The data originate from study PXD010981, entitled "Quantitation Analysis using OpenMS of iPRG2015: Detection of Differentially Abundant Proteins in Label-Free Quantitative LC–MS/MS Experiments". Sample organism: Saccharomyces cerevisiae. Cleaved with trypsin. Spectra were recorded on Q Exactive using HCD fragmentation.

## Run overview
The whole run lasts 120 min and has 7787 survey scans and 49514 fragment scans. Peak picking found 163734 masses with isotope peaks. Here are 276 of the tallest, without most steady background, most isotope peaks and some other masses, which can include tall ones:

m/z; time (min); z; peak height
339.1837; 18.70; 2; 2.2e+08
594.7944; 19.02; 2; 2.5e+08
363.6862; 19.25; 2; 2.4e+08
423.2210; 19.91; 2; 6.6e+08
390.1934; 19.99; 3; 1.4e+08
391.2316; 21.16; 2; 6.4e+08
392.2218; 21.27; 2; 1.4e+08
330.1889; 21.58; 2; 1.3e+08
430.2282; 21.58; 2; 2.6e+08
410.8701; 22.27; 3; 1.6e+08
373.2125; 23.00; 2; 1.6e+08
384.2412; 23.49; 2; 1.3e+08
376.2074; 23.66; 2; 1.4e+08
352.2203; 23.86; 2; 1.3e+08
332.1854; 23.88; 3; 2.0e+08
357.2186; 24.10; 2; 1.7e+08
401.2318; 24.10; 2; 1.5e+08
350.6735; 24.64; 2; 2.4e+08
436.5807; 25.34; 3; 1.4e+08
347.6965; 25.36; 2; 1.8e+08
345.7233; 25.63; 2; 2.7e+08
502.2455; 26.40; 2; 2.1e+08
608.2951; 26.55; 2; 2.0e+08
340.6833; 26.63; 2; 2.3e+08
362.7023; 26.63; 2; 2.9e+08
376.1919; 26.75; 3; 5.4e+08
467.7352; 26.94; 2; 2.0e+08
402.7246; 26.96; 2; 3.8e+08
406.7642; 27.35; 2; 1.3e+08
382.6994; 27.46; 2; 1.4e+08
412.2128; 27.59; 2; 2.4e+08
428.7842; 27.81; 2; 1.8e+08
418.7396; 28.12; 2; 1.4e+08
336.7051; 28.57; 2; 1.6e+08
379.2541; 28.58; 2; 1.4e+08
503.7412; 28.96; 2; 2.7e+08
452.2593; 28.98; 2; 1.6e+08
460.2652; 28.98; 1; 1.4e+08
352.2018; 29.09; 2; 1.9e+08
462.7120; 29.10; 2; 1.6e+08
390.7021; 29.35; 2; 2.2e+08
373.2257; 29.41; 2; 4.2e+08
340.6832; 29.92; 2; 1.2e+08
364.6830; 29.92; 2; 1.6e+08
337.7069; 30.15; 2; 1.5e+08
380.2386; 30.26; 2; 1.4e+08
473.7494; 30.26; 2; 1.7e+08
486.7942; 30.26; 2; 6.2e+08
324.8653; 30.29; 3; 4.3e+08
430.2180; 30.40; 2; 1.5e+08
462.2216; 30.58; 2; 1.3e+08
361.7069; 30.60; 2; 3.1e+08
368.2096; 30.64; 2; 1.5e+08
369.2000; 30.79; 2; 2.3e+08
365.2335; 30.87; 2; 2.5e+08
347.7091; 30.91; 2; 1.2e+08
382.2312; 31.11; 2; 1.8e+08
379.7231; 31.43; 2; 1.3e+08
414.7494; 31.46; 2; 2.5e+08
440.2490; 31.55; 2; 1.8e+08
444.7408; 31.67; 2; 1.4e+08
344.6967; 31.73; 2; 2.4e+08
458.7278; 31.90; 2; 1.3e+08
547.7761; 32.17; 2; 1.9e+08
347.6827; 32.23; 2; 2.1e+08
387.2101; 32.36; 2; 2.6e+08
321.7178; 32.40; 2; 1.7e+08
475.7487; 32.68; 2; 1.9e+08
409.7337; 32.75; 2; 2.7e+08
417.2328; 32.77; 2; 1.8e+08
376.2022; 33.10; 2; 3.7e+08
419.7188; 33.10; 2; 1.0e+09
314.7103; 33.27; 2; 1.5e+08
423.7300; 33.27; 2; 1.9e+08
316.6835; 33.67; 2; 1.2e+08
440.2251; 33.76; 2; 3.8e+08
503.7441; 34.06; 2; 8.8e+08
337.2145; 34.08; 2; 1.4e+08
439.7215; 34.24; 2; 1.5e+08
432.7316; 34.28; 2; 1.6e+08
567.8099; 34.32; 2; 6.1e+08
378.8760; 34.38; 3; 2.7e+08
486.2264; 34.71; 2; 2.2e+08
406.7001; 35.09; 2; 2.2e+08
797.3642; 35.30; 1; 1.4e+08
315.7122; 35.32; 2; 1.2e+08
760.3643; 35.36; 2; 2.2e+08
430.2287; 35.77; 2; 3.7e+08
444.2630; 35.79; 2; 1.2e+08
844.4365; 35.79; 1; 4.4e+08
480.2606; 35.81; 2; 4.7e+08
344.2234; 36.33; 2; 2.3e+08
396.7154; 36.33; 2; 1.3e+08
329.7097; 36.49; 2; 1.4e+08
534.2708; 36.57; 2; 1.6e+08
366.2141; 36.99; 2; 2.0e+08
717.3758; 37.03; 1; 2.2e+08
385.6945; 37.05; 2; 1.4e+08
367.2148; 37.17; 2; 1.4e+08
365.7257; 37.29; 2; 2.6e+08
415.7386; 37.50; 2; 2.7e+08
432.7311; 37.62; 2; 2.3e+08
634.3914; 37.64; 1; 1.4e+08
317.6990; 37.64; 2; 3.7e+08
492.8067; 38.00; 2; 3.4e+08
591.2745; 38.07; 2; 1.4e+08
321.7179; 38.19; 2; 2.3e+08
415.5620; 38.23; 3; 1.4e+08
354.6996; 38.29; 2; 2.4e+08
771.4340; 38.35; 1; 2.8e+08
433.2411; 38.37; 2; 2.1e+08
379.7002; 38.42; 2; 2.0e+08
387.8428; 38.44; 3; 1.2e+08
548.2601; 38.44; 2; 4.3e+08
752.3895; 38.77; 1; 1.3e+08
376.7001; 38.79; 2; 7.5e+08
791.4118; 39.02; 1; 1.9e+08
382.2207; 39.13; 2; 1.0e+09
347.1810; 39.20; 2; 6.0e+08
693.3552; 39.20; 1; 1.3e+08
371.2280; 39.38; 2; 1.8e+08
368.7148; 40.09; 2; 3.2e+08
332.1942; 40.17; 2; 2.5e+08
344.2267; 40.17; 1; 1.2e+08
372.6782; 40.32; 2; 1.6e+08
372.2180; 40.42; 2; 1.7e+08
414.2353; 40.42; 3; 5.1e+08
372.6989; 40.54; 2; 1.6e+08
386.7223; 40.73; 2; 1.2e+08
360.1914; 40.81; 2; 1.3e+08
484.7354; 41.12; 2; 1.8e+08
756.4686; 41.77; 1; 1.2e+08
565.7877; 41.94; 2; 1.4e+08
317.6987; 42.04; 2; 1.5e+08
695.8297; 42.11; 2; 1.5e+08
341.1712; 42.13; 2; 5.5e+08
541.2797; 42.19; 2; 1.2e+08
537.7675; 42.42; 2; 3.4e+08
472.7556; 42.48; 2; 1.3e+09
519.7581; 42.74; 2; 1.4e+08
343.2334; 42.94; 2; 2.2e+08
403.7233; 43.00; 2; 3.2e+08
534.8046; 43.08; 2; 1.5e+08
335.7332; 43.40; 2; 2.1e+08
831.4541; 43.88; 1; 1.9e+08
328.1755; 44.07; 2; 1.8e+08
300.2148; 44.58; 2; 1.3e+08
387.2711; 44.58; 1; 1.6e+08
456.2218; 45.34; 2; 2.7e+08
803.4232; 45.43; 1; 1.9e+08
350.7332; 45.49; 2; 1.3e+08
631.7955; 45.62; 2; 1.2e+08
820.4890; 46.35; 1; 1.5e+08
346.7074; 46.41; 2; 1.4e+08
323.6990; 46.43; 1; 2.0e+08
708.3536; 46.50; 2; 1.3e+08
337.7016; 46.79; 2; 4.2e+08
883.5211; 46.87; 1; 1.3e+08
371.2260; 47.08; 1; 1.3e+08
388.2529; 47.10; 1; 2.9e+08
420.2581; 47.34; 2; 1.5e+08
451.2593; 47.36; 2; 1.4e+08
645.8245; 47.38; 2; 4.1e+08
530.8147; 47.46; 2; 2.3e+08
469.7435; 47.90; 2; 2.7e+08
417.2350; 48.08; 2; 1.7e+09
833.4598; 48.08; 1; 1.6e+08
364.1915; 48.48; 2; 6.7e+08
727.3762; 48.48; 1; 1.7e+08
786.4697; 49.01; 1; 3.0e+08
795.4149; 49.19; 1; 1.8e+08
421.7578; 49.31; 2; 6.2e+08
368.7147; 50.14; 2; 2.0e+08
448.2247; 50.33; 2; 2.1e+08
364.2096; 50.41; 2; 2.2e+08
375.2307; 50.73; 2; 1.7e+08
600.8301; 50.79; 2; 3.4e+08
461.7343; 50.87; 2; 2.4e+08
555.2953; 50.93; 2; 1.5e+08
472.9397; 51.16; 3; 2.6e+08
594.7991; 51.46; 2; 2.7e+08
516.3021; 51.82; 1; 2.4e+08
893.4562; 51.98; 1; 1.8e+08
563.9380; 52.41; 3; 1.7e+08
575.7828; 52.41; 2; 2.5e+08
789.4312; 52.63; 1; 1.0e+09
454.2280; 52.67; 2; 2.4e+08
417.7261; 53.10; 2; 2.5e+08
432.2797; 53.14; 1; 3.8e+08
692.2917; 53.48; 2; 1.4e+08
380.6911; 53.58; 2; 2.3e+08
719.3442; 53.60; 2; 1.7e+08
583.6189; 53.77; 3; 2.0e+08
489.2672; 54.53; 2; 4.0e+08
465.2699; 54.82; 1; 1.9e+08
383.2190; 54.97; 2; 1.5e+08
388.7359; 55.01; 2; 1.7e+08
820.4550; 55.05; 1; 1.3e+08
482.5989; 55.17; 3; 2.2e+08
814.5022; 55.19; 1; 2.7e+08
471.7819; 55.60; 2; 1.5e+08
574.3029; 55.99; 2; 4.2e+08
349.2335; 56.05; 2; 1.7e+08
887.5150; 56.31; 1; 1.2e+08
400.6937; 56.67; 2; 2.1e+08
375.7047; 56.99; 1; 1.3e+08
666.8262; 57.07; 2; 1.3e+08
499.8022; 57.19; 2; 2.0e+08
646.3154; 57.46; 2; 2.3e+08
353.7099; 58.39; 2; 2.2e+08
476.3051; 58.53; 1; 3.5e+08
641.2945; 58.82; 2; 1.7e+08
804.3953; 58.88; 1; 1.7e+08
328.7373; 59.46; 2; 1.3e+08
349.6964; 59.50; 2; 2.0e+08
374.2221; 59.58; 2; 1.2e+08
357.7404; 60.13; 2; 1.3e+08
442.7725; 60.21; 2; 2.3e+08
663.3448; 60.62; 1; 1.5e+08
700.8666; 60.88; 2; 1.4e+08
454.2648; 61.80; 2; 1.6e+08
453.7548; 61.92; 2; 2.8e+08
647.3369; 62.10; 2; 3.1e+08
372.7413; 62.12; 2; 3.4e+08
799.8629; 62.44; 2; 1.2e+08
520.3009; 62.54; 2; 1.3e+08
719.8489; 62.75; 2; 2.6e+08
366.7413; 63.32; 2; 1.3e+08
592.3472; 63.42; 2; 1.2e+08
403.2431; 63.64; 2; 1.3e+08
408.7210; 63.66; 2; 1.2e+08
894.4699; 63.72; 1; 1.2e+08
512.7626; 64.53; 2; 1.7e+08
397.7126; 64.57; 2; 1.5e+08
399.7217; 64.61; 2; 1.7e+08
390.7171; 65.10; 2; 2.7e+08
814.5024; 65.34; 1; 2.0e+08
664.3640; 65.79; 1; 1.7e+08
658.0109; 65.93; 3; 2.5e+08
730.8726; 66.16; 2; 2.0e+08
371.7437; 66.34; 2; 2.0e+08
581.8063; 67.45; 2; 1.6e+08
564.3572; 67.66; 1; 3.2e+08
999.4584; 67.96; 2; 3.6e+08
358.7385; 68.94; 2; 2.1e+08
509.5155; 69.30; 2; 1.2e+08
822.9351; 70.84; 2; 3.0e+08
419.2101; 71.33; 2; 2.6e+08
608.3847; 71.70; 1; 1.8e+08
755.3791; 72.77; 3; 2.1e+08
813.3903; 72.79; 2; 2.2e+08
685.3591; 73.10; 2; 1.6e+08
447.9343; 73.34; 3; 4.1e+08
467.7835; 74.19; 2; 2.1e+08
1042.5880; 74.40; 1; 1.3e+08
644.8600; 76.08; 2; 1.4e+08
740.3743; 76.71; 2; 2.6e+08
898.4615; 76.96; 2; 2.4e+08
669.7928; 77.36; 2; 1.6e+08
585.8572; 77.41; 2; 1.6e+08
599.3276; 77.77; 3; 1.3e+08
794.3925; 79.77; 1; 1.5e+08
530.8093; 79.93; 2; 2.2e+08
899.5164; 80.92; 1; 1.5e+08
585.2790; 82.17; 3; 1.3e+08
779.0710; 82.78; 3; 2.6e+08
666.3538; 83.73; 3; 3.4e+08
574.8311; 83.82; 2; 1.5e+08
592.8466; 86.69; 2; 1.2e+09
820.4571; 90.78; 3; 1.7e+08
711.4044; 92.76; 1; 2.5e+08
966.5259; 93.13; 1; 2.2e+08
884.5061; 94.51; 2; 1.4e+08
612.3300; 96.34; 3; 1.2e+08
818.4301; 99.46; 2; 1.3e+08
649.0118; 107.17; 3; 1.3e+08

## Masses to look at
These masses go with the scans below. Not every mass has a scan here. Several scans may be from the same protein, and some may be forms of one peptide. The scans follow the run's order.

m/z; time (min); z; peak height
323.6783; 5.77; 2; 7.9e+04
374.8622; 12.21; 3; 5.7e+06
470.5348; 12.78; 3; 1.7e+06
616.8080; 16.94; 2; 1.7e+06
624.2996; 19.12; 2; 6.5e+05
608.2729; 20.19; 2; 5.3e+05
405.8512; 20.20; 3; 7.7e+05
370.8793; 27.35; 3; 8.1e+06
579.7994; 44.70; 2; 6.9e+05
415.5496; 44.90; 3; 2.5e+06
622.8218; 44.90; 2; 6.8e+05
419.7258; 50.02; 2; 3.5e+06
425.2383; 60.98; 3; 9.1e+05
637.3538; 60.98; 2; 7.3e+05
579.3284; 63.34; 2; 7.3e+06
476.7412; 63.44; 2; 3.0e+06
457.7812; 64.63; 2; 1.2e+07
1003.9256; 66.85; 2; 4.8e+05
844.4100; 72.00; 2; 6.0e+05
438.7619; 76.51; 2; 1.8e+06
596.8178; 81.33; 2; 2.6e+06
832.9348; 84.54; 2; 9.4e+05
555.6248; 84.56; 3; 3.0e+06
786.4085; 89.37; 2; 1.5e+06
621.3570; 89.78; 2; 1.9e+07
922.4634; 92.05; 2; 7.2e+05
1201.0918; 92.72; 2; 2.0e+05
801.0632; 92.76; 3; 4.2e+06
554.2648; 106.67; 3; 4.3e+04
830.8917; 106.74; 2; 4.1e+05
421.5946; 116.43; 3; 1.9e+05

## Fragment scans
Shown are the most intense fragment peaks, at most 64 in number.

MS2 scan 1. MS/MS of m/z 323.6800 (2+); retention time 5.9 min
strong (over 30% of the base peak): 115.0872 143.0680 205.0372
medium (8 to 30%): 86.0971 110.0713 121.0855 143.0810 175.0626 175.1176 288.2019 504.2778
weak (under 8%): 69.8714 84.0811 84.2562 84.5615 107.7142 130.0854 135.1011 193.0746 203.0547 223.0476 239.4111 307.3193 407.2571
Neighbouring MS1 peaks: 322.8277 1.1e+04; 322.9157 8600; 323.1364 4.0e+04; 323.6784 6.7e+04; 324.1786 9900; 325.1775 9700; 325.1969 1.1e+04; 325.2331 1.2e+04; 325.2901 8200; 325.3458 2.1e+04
Assignments: {"y5": 504.2778, "b2": 143.0810, "y1-NH3": 130.0854, "a2": 115.0872, "immonium K-NH3": 84.0811}
Possible sequences:
  AANSVGK [0.60]
  another sequence or form [0.40]
From: Vacuolar morphogenesis protein 7 (VAM7, P32912), if the peptide is right

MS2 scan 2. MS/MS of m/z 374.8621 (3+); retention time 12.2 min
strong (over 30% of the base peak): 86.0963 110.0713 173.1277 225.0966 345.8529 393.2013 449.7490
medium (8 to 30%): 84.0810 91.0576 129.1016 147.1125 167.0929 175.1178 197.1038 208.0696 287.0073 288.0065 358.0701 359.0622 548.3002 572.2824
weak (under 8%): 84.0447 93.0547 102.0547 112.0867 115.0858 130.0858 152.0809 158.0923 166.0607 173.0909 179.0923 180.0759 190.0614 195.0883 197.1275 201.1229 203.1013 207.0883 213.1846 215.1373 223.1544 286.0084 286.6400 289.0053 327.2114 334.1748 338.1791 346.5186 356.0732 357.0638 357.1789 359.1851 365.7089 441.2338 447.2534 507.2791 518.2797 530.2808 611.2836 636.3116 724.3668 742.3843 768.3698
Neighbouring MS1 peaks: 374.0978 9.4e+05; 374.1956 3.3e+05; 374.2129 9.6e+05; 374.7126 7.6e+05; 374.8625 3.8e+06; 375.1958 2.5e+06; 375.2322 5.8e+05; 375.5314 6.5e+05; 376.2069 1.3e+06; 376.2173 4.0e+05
Assignments: {"y1": 175.1178, "y5": 572.2824, "y5++": 286.6400, "y7++": 393.2013, "y8++": 449.7490, "y9++": 518.2797, "y9+++": 345.8529, "b2": 225.0966, "b3": 338.1791, "y1-NH3": 158.0923, "y7-NH3": 768.3698, "y8-NH3++": 441.2338, "b2-H2O": 207.0883, "a2": 197.1038, "internal-LGR": 327.2114, "immonium E-H2O": 84.0447, "immonium L/I": 86.0963, "immonium E": 102.0547, "immonium H": 110.0713, "immonium R-NH3": 112.0867}
Possible sequences:
  SHLGRPNGER [0.99]
From: Phosphoglycerate kinase (PGK1, P00560)

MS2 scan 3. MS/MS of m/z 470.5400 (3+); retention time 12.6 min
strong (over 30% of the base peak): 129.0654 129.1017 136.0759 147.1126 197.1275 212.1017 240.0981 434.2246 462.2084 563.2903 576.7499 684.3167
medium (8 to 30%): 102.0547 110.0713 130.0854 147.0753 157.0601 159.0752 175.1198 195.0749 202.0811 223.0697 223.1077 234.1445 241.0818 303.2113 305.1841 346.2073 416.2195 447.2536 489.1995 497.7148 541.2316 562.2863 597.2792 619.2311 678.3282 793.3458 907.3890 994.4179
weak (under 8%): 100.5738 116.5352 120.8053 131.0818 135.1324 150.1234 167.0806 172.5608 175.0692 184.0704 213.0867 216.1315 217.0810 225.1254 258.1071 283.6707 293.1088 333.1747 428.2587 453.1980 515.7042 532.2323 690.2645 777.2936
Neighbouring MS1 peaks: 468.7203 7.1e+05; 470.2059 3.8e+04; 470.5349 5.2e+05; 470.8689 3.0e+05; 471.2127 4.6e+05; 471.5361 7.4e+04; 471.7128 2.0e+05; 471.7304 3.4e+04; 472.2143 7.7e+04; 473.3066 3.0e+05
Assignments: {"y1": 147.1126, "y2": 303.2113, "y4": 563.2903, "y5": 678.3282, "y6": 793.3458, "y7": 907.3890, "y8": 994.4179, "y8++": 497.7148, "y9++": 541.2316, "y10++": 576.7499, "b2": 258.1071, "y1-H2O": 129.1017, "y1-NH3": 130.0854, "y8-NH3++": 489.1995, "y9-H2O++": 532.2323, "b2-H2O": 240.0981, "b2-NH3": 241.0818, "a1": 102.0547}
Possible sequences:
  EQASSNDDMERK [0.90]
From: Trehalose-phosphatase (TPS2, P31688)

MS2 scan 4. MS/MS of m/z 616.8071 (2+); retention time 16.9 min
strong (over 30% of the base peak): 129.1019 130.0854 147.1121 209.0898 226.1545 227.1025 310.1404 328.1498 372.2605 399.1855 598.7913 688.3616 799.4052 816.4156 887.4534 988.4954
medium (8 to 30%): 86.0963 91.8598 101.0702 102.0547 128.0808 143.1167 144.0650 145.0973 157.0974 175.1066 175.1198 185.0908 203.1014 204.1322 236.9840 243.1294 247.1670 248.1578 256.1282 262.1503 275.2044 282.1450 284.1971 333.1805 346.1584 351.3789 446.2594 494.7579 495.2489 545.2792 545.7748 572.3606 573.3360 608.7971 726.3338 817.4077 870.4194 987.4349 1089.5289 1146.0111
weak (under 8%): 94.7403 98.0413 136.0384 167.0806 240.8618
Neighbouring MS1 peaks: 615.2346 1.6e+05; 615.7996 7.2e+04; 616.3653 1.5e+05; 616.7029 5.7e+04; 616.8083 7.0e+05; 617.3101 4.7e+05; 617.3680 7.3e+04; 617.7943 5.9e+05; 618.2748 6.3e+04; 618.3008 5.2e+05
Assignments: {"y1": 147.1121, "y2": 275.2044, "y3": 372.2605, "y5": 573.3360, "y6": 688.3616, "y7": 816.4156, "y8": 887.4534, "y9": 988.4954, "y9++": 494.7579, "y10++": 545.2792, "b1": 144.0650, "b3": 346.1584, "y1-H2O": 129.1019, "y1-NH3": 130.0854, "y7-NH3": 799.4052, "y8-NH3": 870.4194, "b2-H2O": 227.1025, "b3-H2O": 328.1498, "b4-H2O": 399.1855, "internal-SP-CO": 157.0974, "internal-SP-H2O": 167.0806, "internal-TT-CO": 175.1066, "internal-SP": 185.0908, "internal-TT": 203.1014, "internal-PK": 226.1545, "immonium Q": 101.0702}
Possible sequences:
  (+42.01)-TTTAQDNSPKK [0.99]
From: Trehalose-phosphatase (TPS2, P31688)

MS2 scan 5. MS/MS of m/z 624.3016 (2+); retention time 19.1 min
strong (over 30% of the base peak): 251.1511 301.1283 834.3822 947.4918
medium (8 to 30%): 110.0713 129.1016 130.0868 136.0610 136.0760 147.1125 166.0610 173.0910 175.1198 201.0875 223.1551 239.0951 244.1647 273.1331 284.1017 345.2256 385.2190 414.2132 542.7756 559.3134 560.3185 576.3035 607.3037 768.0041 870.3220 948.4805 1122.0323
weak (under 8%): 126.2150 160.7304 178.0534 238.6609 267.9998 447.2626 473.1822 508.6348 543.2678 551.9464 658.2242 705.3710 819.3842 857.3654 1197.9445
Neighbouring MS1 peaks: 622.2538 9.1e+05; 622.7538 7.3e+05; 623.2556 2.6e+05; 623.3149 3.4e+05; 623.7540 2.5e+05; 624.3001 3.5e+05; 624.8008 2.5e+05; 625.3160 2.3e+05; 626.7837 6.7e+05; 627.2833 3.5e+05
Assignments: {"y1": 147.1125, "y4": 447.2626, "y5": 576.3035, "y7": 834.3822, "y8": 947.4918, "y9++": 542.7756, "b2": 301.1283, "b3": 414.2132, "y1-H2O": 129.1016, "y1-NH3": 130.0868, "a2": 273.1331, "internal-HI-CO": 223.1551, "internal-HI": 251.1511, "immonium H": 110.0713, "immonium Y": 136.0760}
Possible sequences:
  YHIEEEGSRK [0.99]
From: Phosphoglycerate kinase (PGK1, P00560)

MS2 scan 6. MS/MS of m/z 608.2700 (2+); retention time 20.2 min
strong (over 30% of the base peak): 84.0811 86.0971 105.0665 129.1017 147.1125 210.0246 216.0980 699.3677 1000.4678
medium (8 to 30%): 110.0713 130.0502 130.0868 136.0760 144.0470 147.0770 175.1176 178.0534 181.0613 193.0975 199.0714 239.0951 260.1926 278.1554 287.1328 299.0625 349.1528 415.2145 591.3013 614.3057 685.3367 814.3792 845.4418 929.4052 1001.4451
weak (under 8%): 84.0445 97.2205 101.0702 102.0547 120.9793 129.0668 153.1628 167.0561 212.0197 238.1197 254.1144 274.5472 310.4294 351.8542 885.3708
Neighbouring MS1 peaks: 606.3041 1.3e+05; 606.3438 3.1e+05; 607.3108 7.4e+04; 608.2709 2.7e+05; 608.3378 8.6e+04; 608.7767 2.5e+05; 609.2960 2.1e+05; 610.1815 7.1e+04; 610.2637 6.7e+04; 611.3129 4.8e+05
Assignments: {"y1": 147.1125, "y2": 278.1554, "y3": 415.2145, "y5": 614.3057, "y6": 685.3367, "y7": 814.3792, "y8": 929.4052, "y9": 1000.4678, "b2": 216.0980, "b3": 287.1328, "y1-H2O": 129.1017, "y1-NH3": 130.0868, "b2-NH3": 199.0714, "immonium E-H2O": 84.0445, "immonium K-NH3": 84.0811, "immonium Q": 101.0702, "immonium E": 102.0547, "immonium H": 110.0713}
Possible sequences:
  SQADEAAQHMK [0.90]
From: SAGA complex/transcription factor TFIID complex subunit TAF6 (TAF6, P53040)

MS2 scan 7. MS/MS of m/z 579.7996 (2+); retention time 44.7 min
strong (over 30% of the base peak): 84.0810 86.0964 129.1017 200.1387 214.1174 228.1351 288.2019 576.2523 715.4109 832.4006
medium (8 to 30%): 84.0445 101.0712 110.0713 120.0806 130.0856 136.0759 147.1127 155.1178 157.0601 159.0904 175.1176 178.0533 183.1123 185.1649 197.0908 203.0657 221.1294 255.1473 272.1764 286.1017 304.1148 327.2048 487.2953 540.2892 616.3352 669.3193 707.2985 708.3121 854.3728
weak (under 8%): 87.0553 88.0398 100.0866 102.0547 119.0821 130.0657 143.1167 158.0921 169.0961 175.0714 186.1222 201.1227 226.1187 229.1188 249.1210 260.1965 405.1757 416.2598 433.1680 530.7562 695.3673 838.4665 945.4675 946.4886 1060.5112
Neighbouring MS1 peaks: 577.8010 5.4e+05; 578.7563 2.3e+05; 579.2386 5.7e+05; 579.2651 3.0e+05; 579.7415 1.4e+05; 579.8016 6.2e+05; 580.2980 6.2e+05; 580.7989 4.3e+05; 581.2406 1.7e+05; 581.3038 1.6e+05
Assignments: {"y1": 175.1176, "y2": 288.2019, "y4": 540.2892, "y5": 669.3193, "y6": 832.4006, "y7": 945.4675, "b2": 214.1174, "b3": 327.2048, "y1-NH3": 158.0921, "b2-NH3": 197.0908, "b7-NH3": 854.3728, "a2": 186.1222, "immonium E-H2O": 84.0445, "immonium L/I": 86.0964, "immonium N": 87.0553, "immonium D": 88.0398, "immonium E": 102.0547, "immonium H": 110.0713, "immonium Y": 136.0759}
Possible sequences:
  VNIYEHDLR [0.99]
From: Protein MSS51, mitochondrial (MSS51, P32335)

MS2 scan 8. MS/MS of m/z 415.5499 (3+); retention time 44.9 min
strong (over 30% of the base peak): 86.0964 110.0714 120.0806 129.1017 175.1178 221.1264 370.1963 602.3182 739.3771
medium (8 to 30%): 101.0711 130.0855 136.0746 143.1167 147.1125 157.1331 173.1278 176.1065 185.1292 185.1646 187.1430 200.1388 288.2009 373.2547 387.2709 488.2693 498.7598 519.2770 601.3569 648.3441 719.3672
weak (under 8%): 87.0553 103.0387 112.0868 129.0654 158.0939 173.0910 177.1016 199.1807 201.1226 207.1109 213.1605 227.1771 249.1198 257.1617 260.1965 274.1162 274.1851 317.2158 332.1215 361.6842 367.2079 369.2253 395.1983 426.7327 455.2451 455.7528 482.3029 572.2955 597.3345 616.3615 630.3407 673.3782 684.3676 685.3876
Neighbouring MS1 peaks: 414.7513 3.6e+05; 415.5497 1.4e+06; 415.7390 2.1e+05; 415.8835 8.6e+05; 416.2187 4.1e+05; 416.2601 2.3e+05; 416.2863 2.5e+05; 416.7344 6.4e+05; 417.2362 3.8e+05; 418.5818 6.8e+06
Assignments: {"y1": 175.1178, "y2": 274.1851, "y3": 373.2547, "y5": 602.3182, "y6": 739.3771, "y6++": 370.1963, "y7++": 426.7327, "y8++": 455.2451, "y9++": 498.7598, "y10++": 572.2955, "b2": 249.1198, "y1-NH3": 158.0939, "y2-NH3": 257.1617, "y6-NH3++": 361.6842, "a2": 221.1264, "internal-SGIH": 395.1983, "immonium L/I": 86.0964, "immonium N": 87.0553, "immonium H": 110.0714, "immonium R-NH3": 112.0868, "immonium F": 120.0806}
Possible sequences:
  TFSGIHNDVVR [0.99]
From: Protein DOA1 (DOA1, P36037)

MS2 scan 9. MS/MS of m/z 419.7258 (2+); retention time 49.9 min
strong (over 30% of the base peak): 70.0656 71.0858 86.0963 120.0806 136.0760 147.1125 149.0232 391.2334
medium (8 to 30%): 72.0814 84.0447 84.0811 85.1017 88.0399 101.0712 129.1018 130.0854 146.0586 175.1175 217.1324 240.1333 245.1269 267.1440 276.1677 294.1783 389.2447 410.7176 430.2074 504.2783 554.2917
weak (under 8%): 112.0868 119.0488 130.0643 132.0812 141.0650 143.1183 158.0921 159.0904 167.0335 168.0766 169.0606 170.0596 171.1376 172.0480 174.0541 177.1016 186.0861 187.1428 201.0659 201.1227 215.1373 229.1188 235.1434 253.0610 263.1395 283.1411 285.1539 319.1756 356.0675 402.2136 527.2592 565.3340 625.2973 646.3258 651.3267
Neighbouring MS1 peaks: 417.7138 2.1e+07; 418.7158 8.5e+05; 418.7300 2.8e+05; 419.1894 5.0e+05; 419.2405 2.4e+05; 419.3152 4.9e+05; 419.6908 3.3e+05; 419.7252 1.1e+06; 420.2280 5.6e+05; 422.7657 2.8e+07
Assignments: {"y1": 147.1125, "y2": 294.1783, "y3": 391.2334, "y4": 554.2917, "b2": 186.0861, "b3": 285.1539, "y1-H2O": 129.1018, "y1-NH3": 130.0854, "y2-H2O": 276.1677, "b2-H2O": 168.0766, "b2-NH3": 169.0606, "b3-H2O": 267.1440, "b4-H2O": 430.2074, "b5-H2O": 527.2592, "a1": 101.0712, "a2": 158.0921, "prec-H2O++": 410.7176, "internal-PF-CO": 217.1324, "internal-VY-CO": 235.1434, "internal-PF": 245.1269, "internal-VY": 263.1395, "immonium P": 70.0656, "immonium V": 72.0814, "immonium Q-NH3": 84.0447, "immonium K-NH3": 84.0811, "immonium F": 120.0806, "immonium Y": 136.0760}
Possible sequences:
  QGVYPFK [0.99]
From: Probable metalloprotease ARX1 (ARX1, Q03862)

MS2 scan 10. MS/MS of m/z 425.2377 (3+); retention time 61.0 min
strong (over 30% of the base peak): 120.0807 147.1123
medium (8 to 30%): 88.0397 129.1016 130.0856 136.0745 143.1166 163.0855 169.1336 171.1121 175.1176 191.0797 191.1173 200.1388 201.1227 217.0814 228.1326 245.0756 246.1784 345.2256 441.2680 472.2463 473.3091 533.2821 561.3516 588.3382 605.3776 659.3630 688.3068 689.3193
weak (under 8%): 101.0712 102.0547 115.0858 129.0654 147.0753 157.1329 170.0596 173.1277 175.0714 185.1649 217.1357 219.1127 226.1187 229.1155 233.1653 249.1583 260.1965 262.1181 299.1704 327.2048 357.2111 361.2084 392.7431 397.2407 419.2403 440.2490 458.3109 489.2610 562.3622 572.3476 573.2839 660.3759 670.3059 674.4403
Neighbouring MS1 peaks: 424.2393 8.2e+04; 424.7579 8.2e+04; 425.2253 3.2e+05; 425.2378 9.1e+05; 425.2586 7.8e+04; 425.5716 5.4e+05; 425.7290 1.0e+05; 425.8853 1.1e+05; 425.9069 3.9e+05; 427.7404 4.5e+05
Assignments: {"y1": 147.1123, "y2": 246.1784, "y4": 473.3091, "b3": 357.2111, "b5": 573.2839, "b6": 688.3068, "y1-H2O": 129.1016, "y1-NH3": 130.0856, "b2-H2O": 226.1187, "b4-H2O": 440.2490, "b6-H2O": 670.3059, "prec-H2O+++": 419.2403, "immonium D": 88.0397}
Possible sequences:
  KDLTDDINLVK [0.99]
From: Protein MSS51, mitochondrial (MSS51, P32335)

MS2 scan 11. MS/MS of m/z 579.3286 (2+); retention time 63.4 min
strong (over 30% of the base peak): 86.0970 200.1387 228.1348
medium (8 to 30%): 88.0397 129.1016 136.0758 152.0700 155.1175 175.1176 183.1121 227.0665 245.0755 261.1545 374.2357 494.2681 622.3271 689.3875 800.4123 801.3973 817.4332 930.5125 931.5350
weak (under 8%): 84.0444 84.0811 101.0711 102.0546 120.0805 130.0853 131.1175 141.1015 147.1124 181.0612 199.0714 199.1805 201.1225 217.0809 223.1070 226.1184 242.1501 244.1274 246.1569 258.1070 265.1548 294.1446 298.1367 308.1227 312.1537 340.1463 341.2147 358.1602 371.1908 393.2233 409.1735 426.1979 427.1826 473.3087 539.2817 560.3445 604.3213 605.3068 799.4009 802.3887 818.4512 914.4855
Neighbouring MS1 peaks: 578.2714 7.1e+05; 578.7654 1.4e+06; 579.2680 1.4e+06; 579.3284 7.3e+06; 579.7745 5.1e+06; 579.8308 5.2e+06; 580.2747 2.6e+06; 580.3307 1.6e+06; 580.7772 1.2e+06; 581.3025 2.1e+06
Assignments: {"y1": 147.1124, "y2": 261.1545, "y3": 374.2357, "y4": 473.3087, "y5": 560.3445, "y6": 689.3875, "y7": 817.4332, "y8": 930.5125, "b2": 228.1348, "b3": 341.2147, "y1-H2O": 129.1016, "y1-NH3": 130.0853, "y2-NH3": 244.1274, "y7-NH3": 800.4123, "a2": 200.1387, "internal-ES-H2O": 199.0714, "internal-ES": 217.0809, "internal-LQ": 242.1501, "internal-QE": 258.1070, "internal-LQE": 371.1908, "immonium E-H2O": 84.0444, "immonium K-NH3": 84.0811, "immonium L/I": 86.0970, "immonium Q": 101.0711, "immonium E": 102.0546}
Possible sequences:
  NILQESVLNK [0.99]
From: Probable metalloprotease ARX1 (ARX1, Q03862)

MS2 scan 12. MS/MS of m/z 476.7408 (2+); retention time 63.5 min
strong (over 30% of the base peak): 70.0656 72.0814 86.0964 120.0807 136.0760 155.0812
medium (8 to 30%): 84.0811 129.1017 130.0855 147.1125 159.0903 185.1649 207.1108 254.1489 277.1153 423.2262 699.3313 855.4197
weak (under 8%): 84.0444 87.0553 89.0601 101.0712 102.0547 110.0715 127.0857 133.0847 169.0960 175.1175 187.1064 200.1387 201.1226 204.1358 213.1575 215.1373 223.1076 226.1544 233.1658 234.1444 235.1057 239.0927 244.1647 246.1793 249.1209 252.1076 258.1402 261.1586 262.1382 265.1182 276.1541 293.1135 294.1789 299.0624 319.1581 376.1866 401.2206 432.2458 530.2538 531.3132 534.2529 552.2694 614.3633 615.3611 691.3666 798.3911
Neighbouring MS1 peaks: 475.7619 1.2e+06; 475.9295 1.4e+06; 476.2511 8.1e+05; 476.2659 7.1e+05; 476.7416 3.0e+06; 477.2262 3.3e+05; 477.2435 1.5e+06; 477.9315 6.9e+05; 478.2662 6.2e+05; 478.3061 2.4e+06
Assignments: {"y1": 147.1125, "y2": 276.1541, "y3": 423.2262, "y4": 552.2694, "y5": 699.3313, "y6": 798.3911, "y7": 855.4197, "b2": 155.0812, "b3": 254.1489, "b4": 401.2206, "b5": 530.2538, "y1-H2O": 129.1017, "y1-NH3": 130.0855, "y2-H2O": 258.1402, "y4-H2O": 534.2529, "a2": 127.0857, "a3": 226.1544, "internal-FE-CO": 249.1209, "internal-FE": 277.1153, "internal-VFE": 376.1866, "immonium P": 70.0656, "immonium V": 72.0814, "immonium E-H2O": 84.0444, "immonium K-NH3": 84.0811, "immonium E": 102.0547, "immonium F": 120.0807}
Possible sequences:
  PGVFEFEK [0.99]
From: Phosphoglycerate kinase (PGK1, P00560)

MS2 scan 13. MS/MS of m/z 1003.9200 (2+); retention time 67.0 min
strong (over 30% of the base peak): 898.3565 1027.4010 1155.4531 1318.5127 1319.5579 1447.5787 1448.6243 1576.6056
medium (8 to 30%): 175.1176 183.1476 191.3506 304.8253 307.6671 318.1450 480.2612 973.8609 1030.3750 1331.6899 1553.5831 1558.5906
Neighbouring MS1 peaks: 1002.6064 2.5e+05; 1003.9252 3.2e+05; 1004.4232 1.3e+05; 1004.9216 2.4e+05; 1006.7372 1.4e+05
Assignments: {"y1": 175.1176, "y4": 480.2612, "y7": 898.3565, "y8": 1027.4010, "y9": 1155.4531, "y10": 1318.5127, "y11": 1447.5787, "y12": 1576.6056, "b3": 318.1450, "y12-H2O": 1558.5906}
Possible sequences:
  YGPLEEYQEC(+57.02)EEAAYR [0.99]
From: Protein DOA1 (DOA1, P36037)

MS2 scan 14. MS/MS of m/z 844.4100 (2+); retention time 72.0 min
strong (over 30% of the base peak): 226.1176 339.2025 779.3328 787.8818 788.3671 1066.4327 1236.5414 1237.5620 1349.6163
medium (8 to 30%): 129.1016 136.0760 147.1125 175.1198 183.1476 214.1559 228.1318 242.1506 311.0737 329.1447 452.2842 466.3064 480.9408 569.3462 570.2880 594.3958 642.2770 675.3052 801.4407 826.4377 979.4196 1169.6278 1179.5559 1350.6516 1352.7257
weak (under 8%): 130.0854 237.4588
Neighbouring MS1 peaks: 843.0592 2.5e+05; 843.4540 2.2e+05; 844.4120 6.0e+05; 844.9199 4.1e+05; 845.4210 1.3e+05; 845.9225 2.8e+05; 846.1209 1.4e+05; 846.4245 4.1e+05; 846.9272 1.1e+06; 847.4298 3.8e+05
Assignments: {"y1": 147.1125, "y5": 642.2770, "y6": 779.3328, "y8": 979.4196, "y9": 1066.4327, "y11": 1236.5414, "y12": 1349.6163, "y14++": 787.8818, "b3": 339.2025, "b4": 452.2842, "y1-H2O": 129.1016, "y1-NH3": 130.0854, "a2": 183.1476, "internal-QL-CO": 214.1559, "internal-PQ": 226.1176, "internal-QL": 242.1506}
Possible sequences:
  LPQLGLSAEHGC(+57.02)FMK [0.90]
From: Trehalose-phosphatase (TPS2, P31688)

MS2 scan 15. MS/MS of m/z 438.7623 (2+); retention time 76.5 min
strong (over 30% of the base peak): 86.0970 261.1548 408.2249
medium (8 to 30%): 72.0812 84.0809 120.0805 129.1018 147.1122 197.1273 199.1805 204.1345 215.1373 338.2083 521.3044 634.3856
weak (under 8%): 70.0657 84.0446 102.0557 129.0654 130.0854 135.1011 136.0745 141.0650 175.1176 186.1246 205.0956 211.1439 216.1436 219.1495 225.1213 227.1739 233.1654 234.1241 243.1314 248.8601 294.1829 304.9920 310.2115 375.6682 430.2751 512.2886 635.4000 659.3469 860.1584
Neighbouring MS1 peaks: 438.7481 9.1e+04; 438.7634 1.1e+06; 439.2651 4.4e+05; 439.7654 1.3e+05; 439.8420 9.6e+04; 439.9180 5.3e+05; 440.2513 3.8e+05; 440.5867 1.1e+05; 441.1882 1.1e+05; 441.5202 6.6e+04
Assignments: {"y1": 147.1122, "y2": 204.1345, "y3": 261.1548, "y4": 408.2249, "y5": 521.3044, "y6": 634.3856, "b2": 243.1314, "y1-H2O": 129.1018, "y1-NH3": 130.0854, "y2-H2O": 186.1246, "b2-H2O": 225.1213, "b3-H2O": 338.2083, "a1": 102.0557, "a2": 215.1373, "internal-LL-CO": 199.1805, "internal-FG": 205.0956, "internal-LL": 227.1739, "immonium E-H2O": 84.0446, "immonium K-NH3": 84.0809, "immonium L/I": 86.0970, "immonium F": 120.0805}
Possible sequences:
  ELLLFGGK [0.99]
From: Protein DOA1 (DOA1, P36037)

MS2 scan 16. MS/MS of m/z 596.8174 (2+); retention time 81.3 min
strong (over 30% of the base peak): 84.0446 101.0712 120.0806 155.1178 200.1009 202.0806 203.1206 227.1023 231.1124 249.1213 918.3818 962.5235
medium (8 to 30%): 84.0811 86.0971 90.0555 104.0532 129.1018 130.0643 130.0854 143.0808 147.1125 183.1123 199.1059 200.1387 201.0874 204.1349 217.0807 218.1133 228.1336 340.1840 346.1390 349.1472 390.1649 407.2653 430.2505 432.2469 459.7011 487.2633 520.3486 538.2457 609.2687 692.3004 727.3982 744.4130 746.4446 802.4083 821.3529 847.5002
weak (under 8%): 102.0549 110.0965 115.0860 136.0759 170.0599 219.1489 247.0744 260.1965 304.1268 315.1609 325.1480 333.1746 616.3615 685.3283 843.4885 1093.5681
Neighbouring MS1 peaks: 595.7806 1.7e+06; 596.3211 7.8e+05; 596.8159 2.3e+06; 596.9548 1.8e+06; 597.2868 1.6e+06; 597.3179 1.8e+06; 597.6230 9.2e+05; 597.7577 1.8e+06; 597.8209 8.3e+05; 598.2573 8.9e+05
Assignments: {"y1": 147.1125, "y2": 260.1965, "y3": 407.2653, "y4": 520.3486, "y6": 746.4446, "y7": 847.5002, "y8": 962.5235, "y9": 1093.5681, "b2": 231.1124, "b3": 346.1390, "y1-H2O": 129.1018, "y1-NH3": 130.0854, "a2": 203.1206, "internal-PEL": 340.1840, "immonium E-H2O": 84.0446, "immonium K-NH3": 84.0811, "immonium L/I": 86.0971, "immonium E": 102.0549, "immonium M": 104.0532, "immonium F": 120.0806}
Possible sequences:
  VMDTPELFLK [0.99]
From: Fumarate reductase 2 (OSM1, P21375)

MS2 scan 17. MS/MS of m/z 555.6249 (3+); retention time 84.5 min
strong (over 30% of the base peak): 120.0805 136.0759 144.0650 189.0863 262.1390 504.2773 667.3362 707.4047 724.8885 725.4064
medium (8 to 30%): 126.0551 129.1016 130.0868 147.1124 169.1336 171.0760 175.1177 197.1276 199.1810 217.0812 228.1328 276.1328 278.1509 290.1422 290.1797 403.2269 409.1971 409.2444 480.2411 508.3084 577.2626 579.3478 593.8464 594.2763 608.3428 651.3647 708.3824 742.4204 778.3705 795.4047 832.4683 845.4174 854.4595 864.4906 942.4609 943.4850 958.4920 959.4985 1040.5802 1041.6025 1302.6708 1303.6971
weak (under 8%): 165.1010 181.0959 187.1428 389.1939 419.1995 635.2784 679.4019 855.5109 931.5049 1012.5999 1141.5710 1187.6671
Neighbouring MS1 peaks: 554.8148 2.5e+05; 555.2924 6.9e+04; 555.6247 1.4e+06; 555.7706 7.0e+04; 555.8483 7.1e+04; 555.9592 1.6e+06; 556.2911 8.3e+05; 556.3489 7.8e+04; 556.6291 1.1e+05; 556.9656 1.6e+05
Assignments: {"y1": 147.1124, "y2": 262.1390, "y4": 480.2411, "y10++": 593.8464, "y11++": 651.3647, "y12++": 724.8885, "b2": 217.0812, "b5": 635.2784, "b7": 845.4174, "b8": 958.4920, "y1-H2O": 129.1016, "y1-NH3": 130.0868, "y5-NH3": 577.2626, "y9-H2O": 1012.5999, "a2": 189.0863, "internal-FDR": 419.1995, "immonium F": 120.0805, "b8 iso1": 959.4985}
Possible sequences:
  DTFDRPLIINAFDK [0.99]
From: Fumarate reductase 2 (OSM1, P21375)

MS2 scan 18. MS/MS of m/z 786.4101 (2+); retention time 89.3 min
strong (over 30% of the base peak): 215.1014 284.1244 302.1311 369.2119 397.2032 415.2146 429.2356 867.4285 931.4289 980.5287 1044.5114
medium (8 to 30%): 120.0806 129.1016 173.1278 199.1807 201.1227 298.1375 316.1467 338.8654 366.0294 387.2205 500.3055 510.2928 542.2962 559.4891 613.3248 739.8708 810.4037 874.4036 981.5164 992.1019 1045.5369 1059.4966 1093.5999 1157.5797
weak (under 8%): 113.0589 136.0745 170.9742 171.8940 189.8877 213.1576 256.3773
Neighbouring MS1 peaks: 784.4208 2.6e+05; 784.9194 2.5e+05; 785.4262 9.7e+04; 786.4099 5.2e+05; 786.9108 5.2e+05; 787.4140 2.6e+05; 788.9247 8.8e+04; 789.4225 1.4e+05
Assignments: {"y4": 542.2962, "y5": 613.3248, "y8": 874.4036, "y9": 931.4289, "y10": 1044.5114, "y11": 1157.5797, "b2": 215.1014, "b3": 302.1311, "b4": 415.2146, "y1-H2O": 129.1016, "y8-CH4SO": 810.4037, "y9-CH4SO": 867.4285, "y11-CH4SO": 1093.5999, "b3-H2O": 284.1244, "b4-H2O": 397.2032, "b5-H2O": 510.2928, "a4": 387.2205, "internal-SI-CO": 173.1278, "internal-SI": 201.1227, "internal-DSI-H2O": 298.1375, "internal-DSI": 316.1467, "immonium F": 120.0806}
Possible sequences:
  VDSIIIGGGM(+15.99)AFTFK [0.99]
From: Phosphoglycerate kinase (PGK1, P00560)

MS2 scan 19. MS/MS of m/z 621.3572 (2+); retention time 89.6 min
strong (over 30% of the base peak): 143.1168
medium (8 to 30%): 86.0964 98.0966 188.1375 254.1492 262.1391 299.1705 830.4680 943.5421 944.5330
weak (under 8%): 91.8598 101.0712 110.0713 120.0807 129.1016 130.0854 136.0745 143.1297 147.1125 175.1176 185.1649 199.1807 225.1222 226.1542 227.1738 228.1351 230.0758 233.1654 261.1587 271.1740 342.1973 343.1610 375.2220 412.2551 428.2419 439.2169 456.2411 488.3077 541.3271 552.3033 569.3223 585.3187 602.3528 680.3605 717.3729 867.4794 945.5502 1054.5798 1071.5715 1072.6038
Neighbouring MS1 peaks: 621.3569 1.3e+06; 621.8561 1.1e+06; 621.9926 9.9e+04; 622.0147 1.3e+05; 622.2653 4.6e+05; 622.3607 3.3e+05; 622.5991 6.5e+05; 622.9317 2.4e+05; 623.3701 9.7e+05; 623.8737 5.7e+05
Assignments: {"y1": 147.1125, "y2": 262.1391, "y3": 375.2220, "y4": 488.3077, "y5": 602.3528, "y6": 717.3729, "y7": 830.4680, "y8": 943.5421, "b2": 299.1705, "b3": 412.2551, "b7": 867.4794, "y1-H2O": 129.1016, "y1-NH3": 130.0854, "y5-NH3": 585.3187, "y9-NH3": 1054.5798, "a1": 143.1168, "a2": 271.1740, "internal-LI-CO": 199.1807, "internal-LI": 227.1738, "internal-NL": 228.1351, "internal-DN": 230.0758, "internal-IDN": 343.1610, "internal-LIDN": 456.2411, "immonium L/I": 86.0964, "immonium Q": 101.0712}
Possible sequences:
  (+57.02)-IQLIDNLLDK [0.75]
  another sequence or form [0.25]
From: Phosphoglycerate kinase (PGK1, P00560), if the peptide is right

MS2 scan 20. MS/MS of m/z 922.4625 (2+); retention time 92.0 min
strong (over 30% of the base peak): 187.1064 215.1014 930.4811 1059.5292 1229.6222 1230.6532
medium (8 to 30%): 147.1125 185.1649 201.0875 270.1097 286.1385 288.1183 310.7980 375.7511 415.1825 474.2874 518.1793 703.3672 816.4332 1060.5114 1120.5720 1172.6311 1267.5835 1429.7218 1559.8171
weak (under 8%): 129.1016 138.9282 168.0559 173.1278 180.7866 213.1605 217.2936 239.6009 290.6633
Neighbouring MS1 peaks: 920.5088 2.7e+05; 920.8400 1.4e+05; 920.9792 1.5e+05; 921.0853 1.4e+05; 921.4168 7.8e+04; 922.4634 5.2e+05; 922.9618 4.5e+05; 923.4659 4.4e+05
Assignments: {"y1": 147.1125, "y4": 474.2874, "y6": 703.3672, "y7": 816.4332, "y8": 930.4811, "y9": 1059.5292, "y10": 1172.6311, "y11": 1229.6222, "b2": 215.1014, "b3": 286.1385, "b4": 415.1825, "y1-H2O": 129.1016, "a2": 187.1064, "internal-VL-CO": 185.1649, "internal-AE": 201.0875, "internal-VL": 213.1605, "internal-AES-H2O": 270.1097, "internal-AES": 288.1183}
Possible sequences:
  DVAESLGLENINDDVLK [0.99]
From: SAGA complex/transcription factor TFIID complex subunit TAF6 (TAF6, P53040)

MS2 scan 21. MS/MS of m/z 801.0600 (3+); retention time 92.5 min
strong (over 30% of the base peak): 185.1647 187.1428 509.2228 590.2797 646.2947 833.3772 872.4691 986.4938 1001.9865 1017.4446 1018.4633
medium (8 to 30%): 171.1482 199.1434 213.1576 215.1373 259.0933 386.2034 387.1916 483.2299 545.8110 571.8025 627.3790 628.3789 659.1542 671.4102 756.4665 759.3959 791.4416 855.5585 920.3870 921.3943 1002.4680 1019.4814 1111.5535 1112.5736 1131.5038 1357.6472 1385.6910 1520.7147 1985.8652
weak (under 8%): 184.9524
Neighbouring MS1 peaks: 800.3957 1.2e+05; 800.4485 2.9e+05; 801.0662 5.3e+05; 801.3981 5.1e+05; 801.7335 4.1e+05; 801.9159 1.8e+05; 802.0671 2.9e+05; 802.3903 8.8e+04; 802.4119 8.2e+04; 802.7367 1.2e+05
Assignments: {"y5": 590.2797, "y7": 833.3772, "y8": 920.3870, "y9": 1017.4446, "y9++": 509.2228, "y10": 1131.5038, "y12": 1357.6472, "y13": 1520.7147, "y17++": 1001.9865, "b2": 213.1576, "y3-H2O": 386.2034, "y3-NH3": 387.1916, "a2": 185.1647, "internal-PTFH": 483.2299, "internal-PTFHY": 646.2947}
Possible sequences:
  VIWPTFHYILNPSNEGEQEK [0.90]
From: Trehalose-phosphatase (TPS2, P31688)

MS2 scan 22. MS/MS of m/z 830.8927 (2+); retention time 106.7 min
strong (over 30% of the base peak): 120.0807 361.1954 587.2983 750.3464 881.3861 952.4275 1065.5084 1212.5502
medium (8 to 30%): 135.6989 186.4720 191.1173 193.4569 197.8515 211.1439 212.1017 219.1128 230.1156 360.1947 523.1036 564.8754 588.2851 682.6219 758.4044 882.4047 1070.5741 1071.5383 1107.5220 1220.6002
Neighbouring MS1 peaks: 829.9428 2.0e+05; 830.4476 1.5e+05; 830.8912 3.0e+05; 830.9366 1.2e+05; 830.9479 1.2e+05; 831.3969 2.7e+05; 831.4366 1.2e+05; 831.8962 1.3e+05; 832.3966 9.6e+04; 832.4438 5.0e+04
Assignments: {"y2": 361.1954, "y4": 587.2983, "y5": 750.3464, "y6": 881.3861, "y7": 952.4275, "y8": 1065.5084, "b2": 219.1128, "a2": 191.1173, "immonium F": 120.0807}
Possible sequences:
  AFETFLAMYPEWR [0.99]
From: Trehalose-phosphatase (TPS2, P31688)

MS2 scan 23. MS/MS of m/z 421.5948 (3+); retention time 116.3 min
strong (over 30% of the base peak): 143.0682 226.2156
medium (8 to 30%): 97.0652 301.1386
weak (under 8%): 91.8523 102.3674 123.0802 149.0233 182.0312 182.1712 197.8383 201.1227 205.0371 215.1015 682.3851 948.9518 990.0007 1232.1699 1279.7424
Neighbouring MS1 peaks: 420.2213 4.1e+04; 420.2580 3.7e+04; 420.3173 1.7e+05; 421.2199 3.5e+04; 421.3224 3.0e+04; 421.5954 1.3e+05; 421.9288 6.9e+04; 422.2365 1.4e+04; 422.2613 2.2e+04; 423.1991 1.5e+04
Assignments: -
Possible sequences: not identified

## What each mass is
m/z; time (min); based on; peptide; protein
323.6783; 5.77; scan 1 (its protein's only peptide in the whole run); AANSVGK (uncertain); VAM7, if the peptide is right (rests on one peptide)
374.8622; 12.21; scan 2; SHLGRPNGER; PGK1
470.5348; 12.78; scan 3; EQASSNDDMERK; TPS2
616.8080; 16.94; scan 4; (+42.01)-TTTAQDNSPKK; TPS2
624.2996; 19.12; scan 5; YHIEEEGSRK; PGK1
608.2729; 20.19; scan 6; SQADEAAQHMK; TAF6
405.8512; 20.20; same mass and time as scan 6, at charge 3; SQADEAAQHMK; TAF6
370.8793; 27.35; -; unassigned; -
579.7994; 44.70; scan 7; VNIYEHDLR; MSS51
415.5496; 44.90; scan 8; TFSGIHNDVVR; DOA1
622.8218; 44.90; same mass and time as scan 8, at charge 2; TFSGIHNDVVR; DOA1
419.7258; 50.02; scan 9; QGVYPFK; ARX1
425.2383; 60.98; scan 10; KDLTDDINLVK; MSS51
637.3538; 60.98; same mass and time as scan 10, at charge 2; KDLTDDINLVK; MSS51
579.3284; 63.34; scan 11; NILQESVLNK; ARX1
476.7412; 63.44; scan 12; PGVFEFEK; PGK1
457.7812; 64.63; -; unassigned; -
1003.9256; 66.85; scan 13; YGPLEEYQEC(+57.02)EEAAYR; DOA1
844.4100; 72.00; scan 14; LPQLGLSAEHGC(+57.02)FMK; TPS2
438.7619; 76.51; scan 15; ELLLFGGK; DOA1
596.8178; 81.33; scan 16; VMDTPELFLK; OSM1
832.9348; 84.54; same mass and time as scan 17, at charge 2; DTFDRPLIINAFDK; OSM1
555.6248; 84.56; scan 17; DTFDRPLIINAFDK; OSM1
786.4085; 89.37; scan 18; VDSIIIGGGM(+15.99)AFTFK; PGK1
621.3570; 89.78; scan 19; (+57.02)-IQLIDNLLDK (uncertain); PGK1, if the peptide is right
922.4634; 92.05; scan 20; DVAESLGLENINDDVLK; TAF6
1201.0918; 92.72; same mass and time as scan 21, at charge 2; VIWPTFHYILNPSNEGEQEK; TPS2
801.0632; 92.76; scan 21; VIWPTFHYILNPSNEGEQEK; TPS2
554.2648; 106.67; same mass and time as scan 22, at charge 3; AFETFLAMYPEWR; TPS2
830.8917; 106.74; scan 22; AFETFLAMYPEWR; TPS2
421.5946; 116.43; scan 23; unassigned; -

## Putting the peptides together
- Scans 2, 5, 12 and 18: 4 peptides of Phosphoglycerate kinase (PGK1, P00560). These scans cover residues 62-71, 123-132, 229-243 and 338-345 of its 416 residues. Scan 19 may belong here too.
- Scans 3, 4, 14, 21 and 22: 5 peptides of Trehalose-phosphatase (TPS2, P31688). These scans cover residues 2-12, 154-173, 360-372, 541-552 and 632-646 of its 896 residues.
- Scans 6 and 20: 2 peptides of SAGA complex/transcription factor TFIID complex subunit TAF6 (TAF6, P53040). These scans cover residues 19-35 and 238-248 of its 516 residues.
- Scans 7 and 10: 2 peptides of Protein MSS51, mitochondrial (MSS51, P32335). These scans cover residues 128-136 and 372-382 of its 436 residues.
- Scans 8, 13 and 15: 3 peptides of Protein DOA1 (DOA1, P36037). These scans cover residues 67-74, 173-183 and 654-669 of its 715 residues.
- Scans 9 and 11: 2 peptides of Probable metalloprotease ARX1 (ARX1, Q03862). These scans cover residues 18-27 and 385-391 of its 593 residues.
- Scans 16 and 17: 2 peptides of Fumarate reductase 2 (OSM1, P21375). These scans cover residues 94-103 and 404-417 of its 501 residues.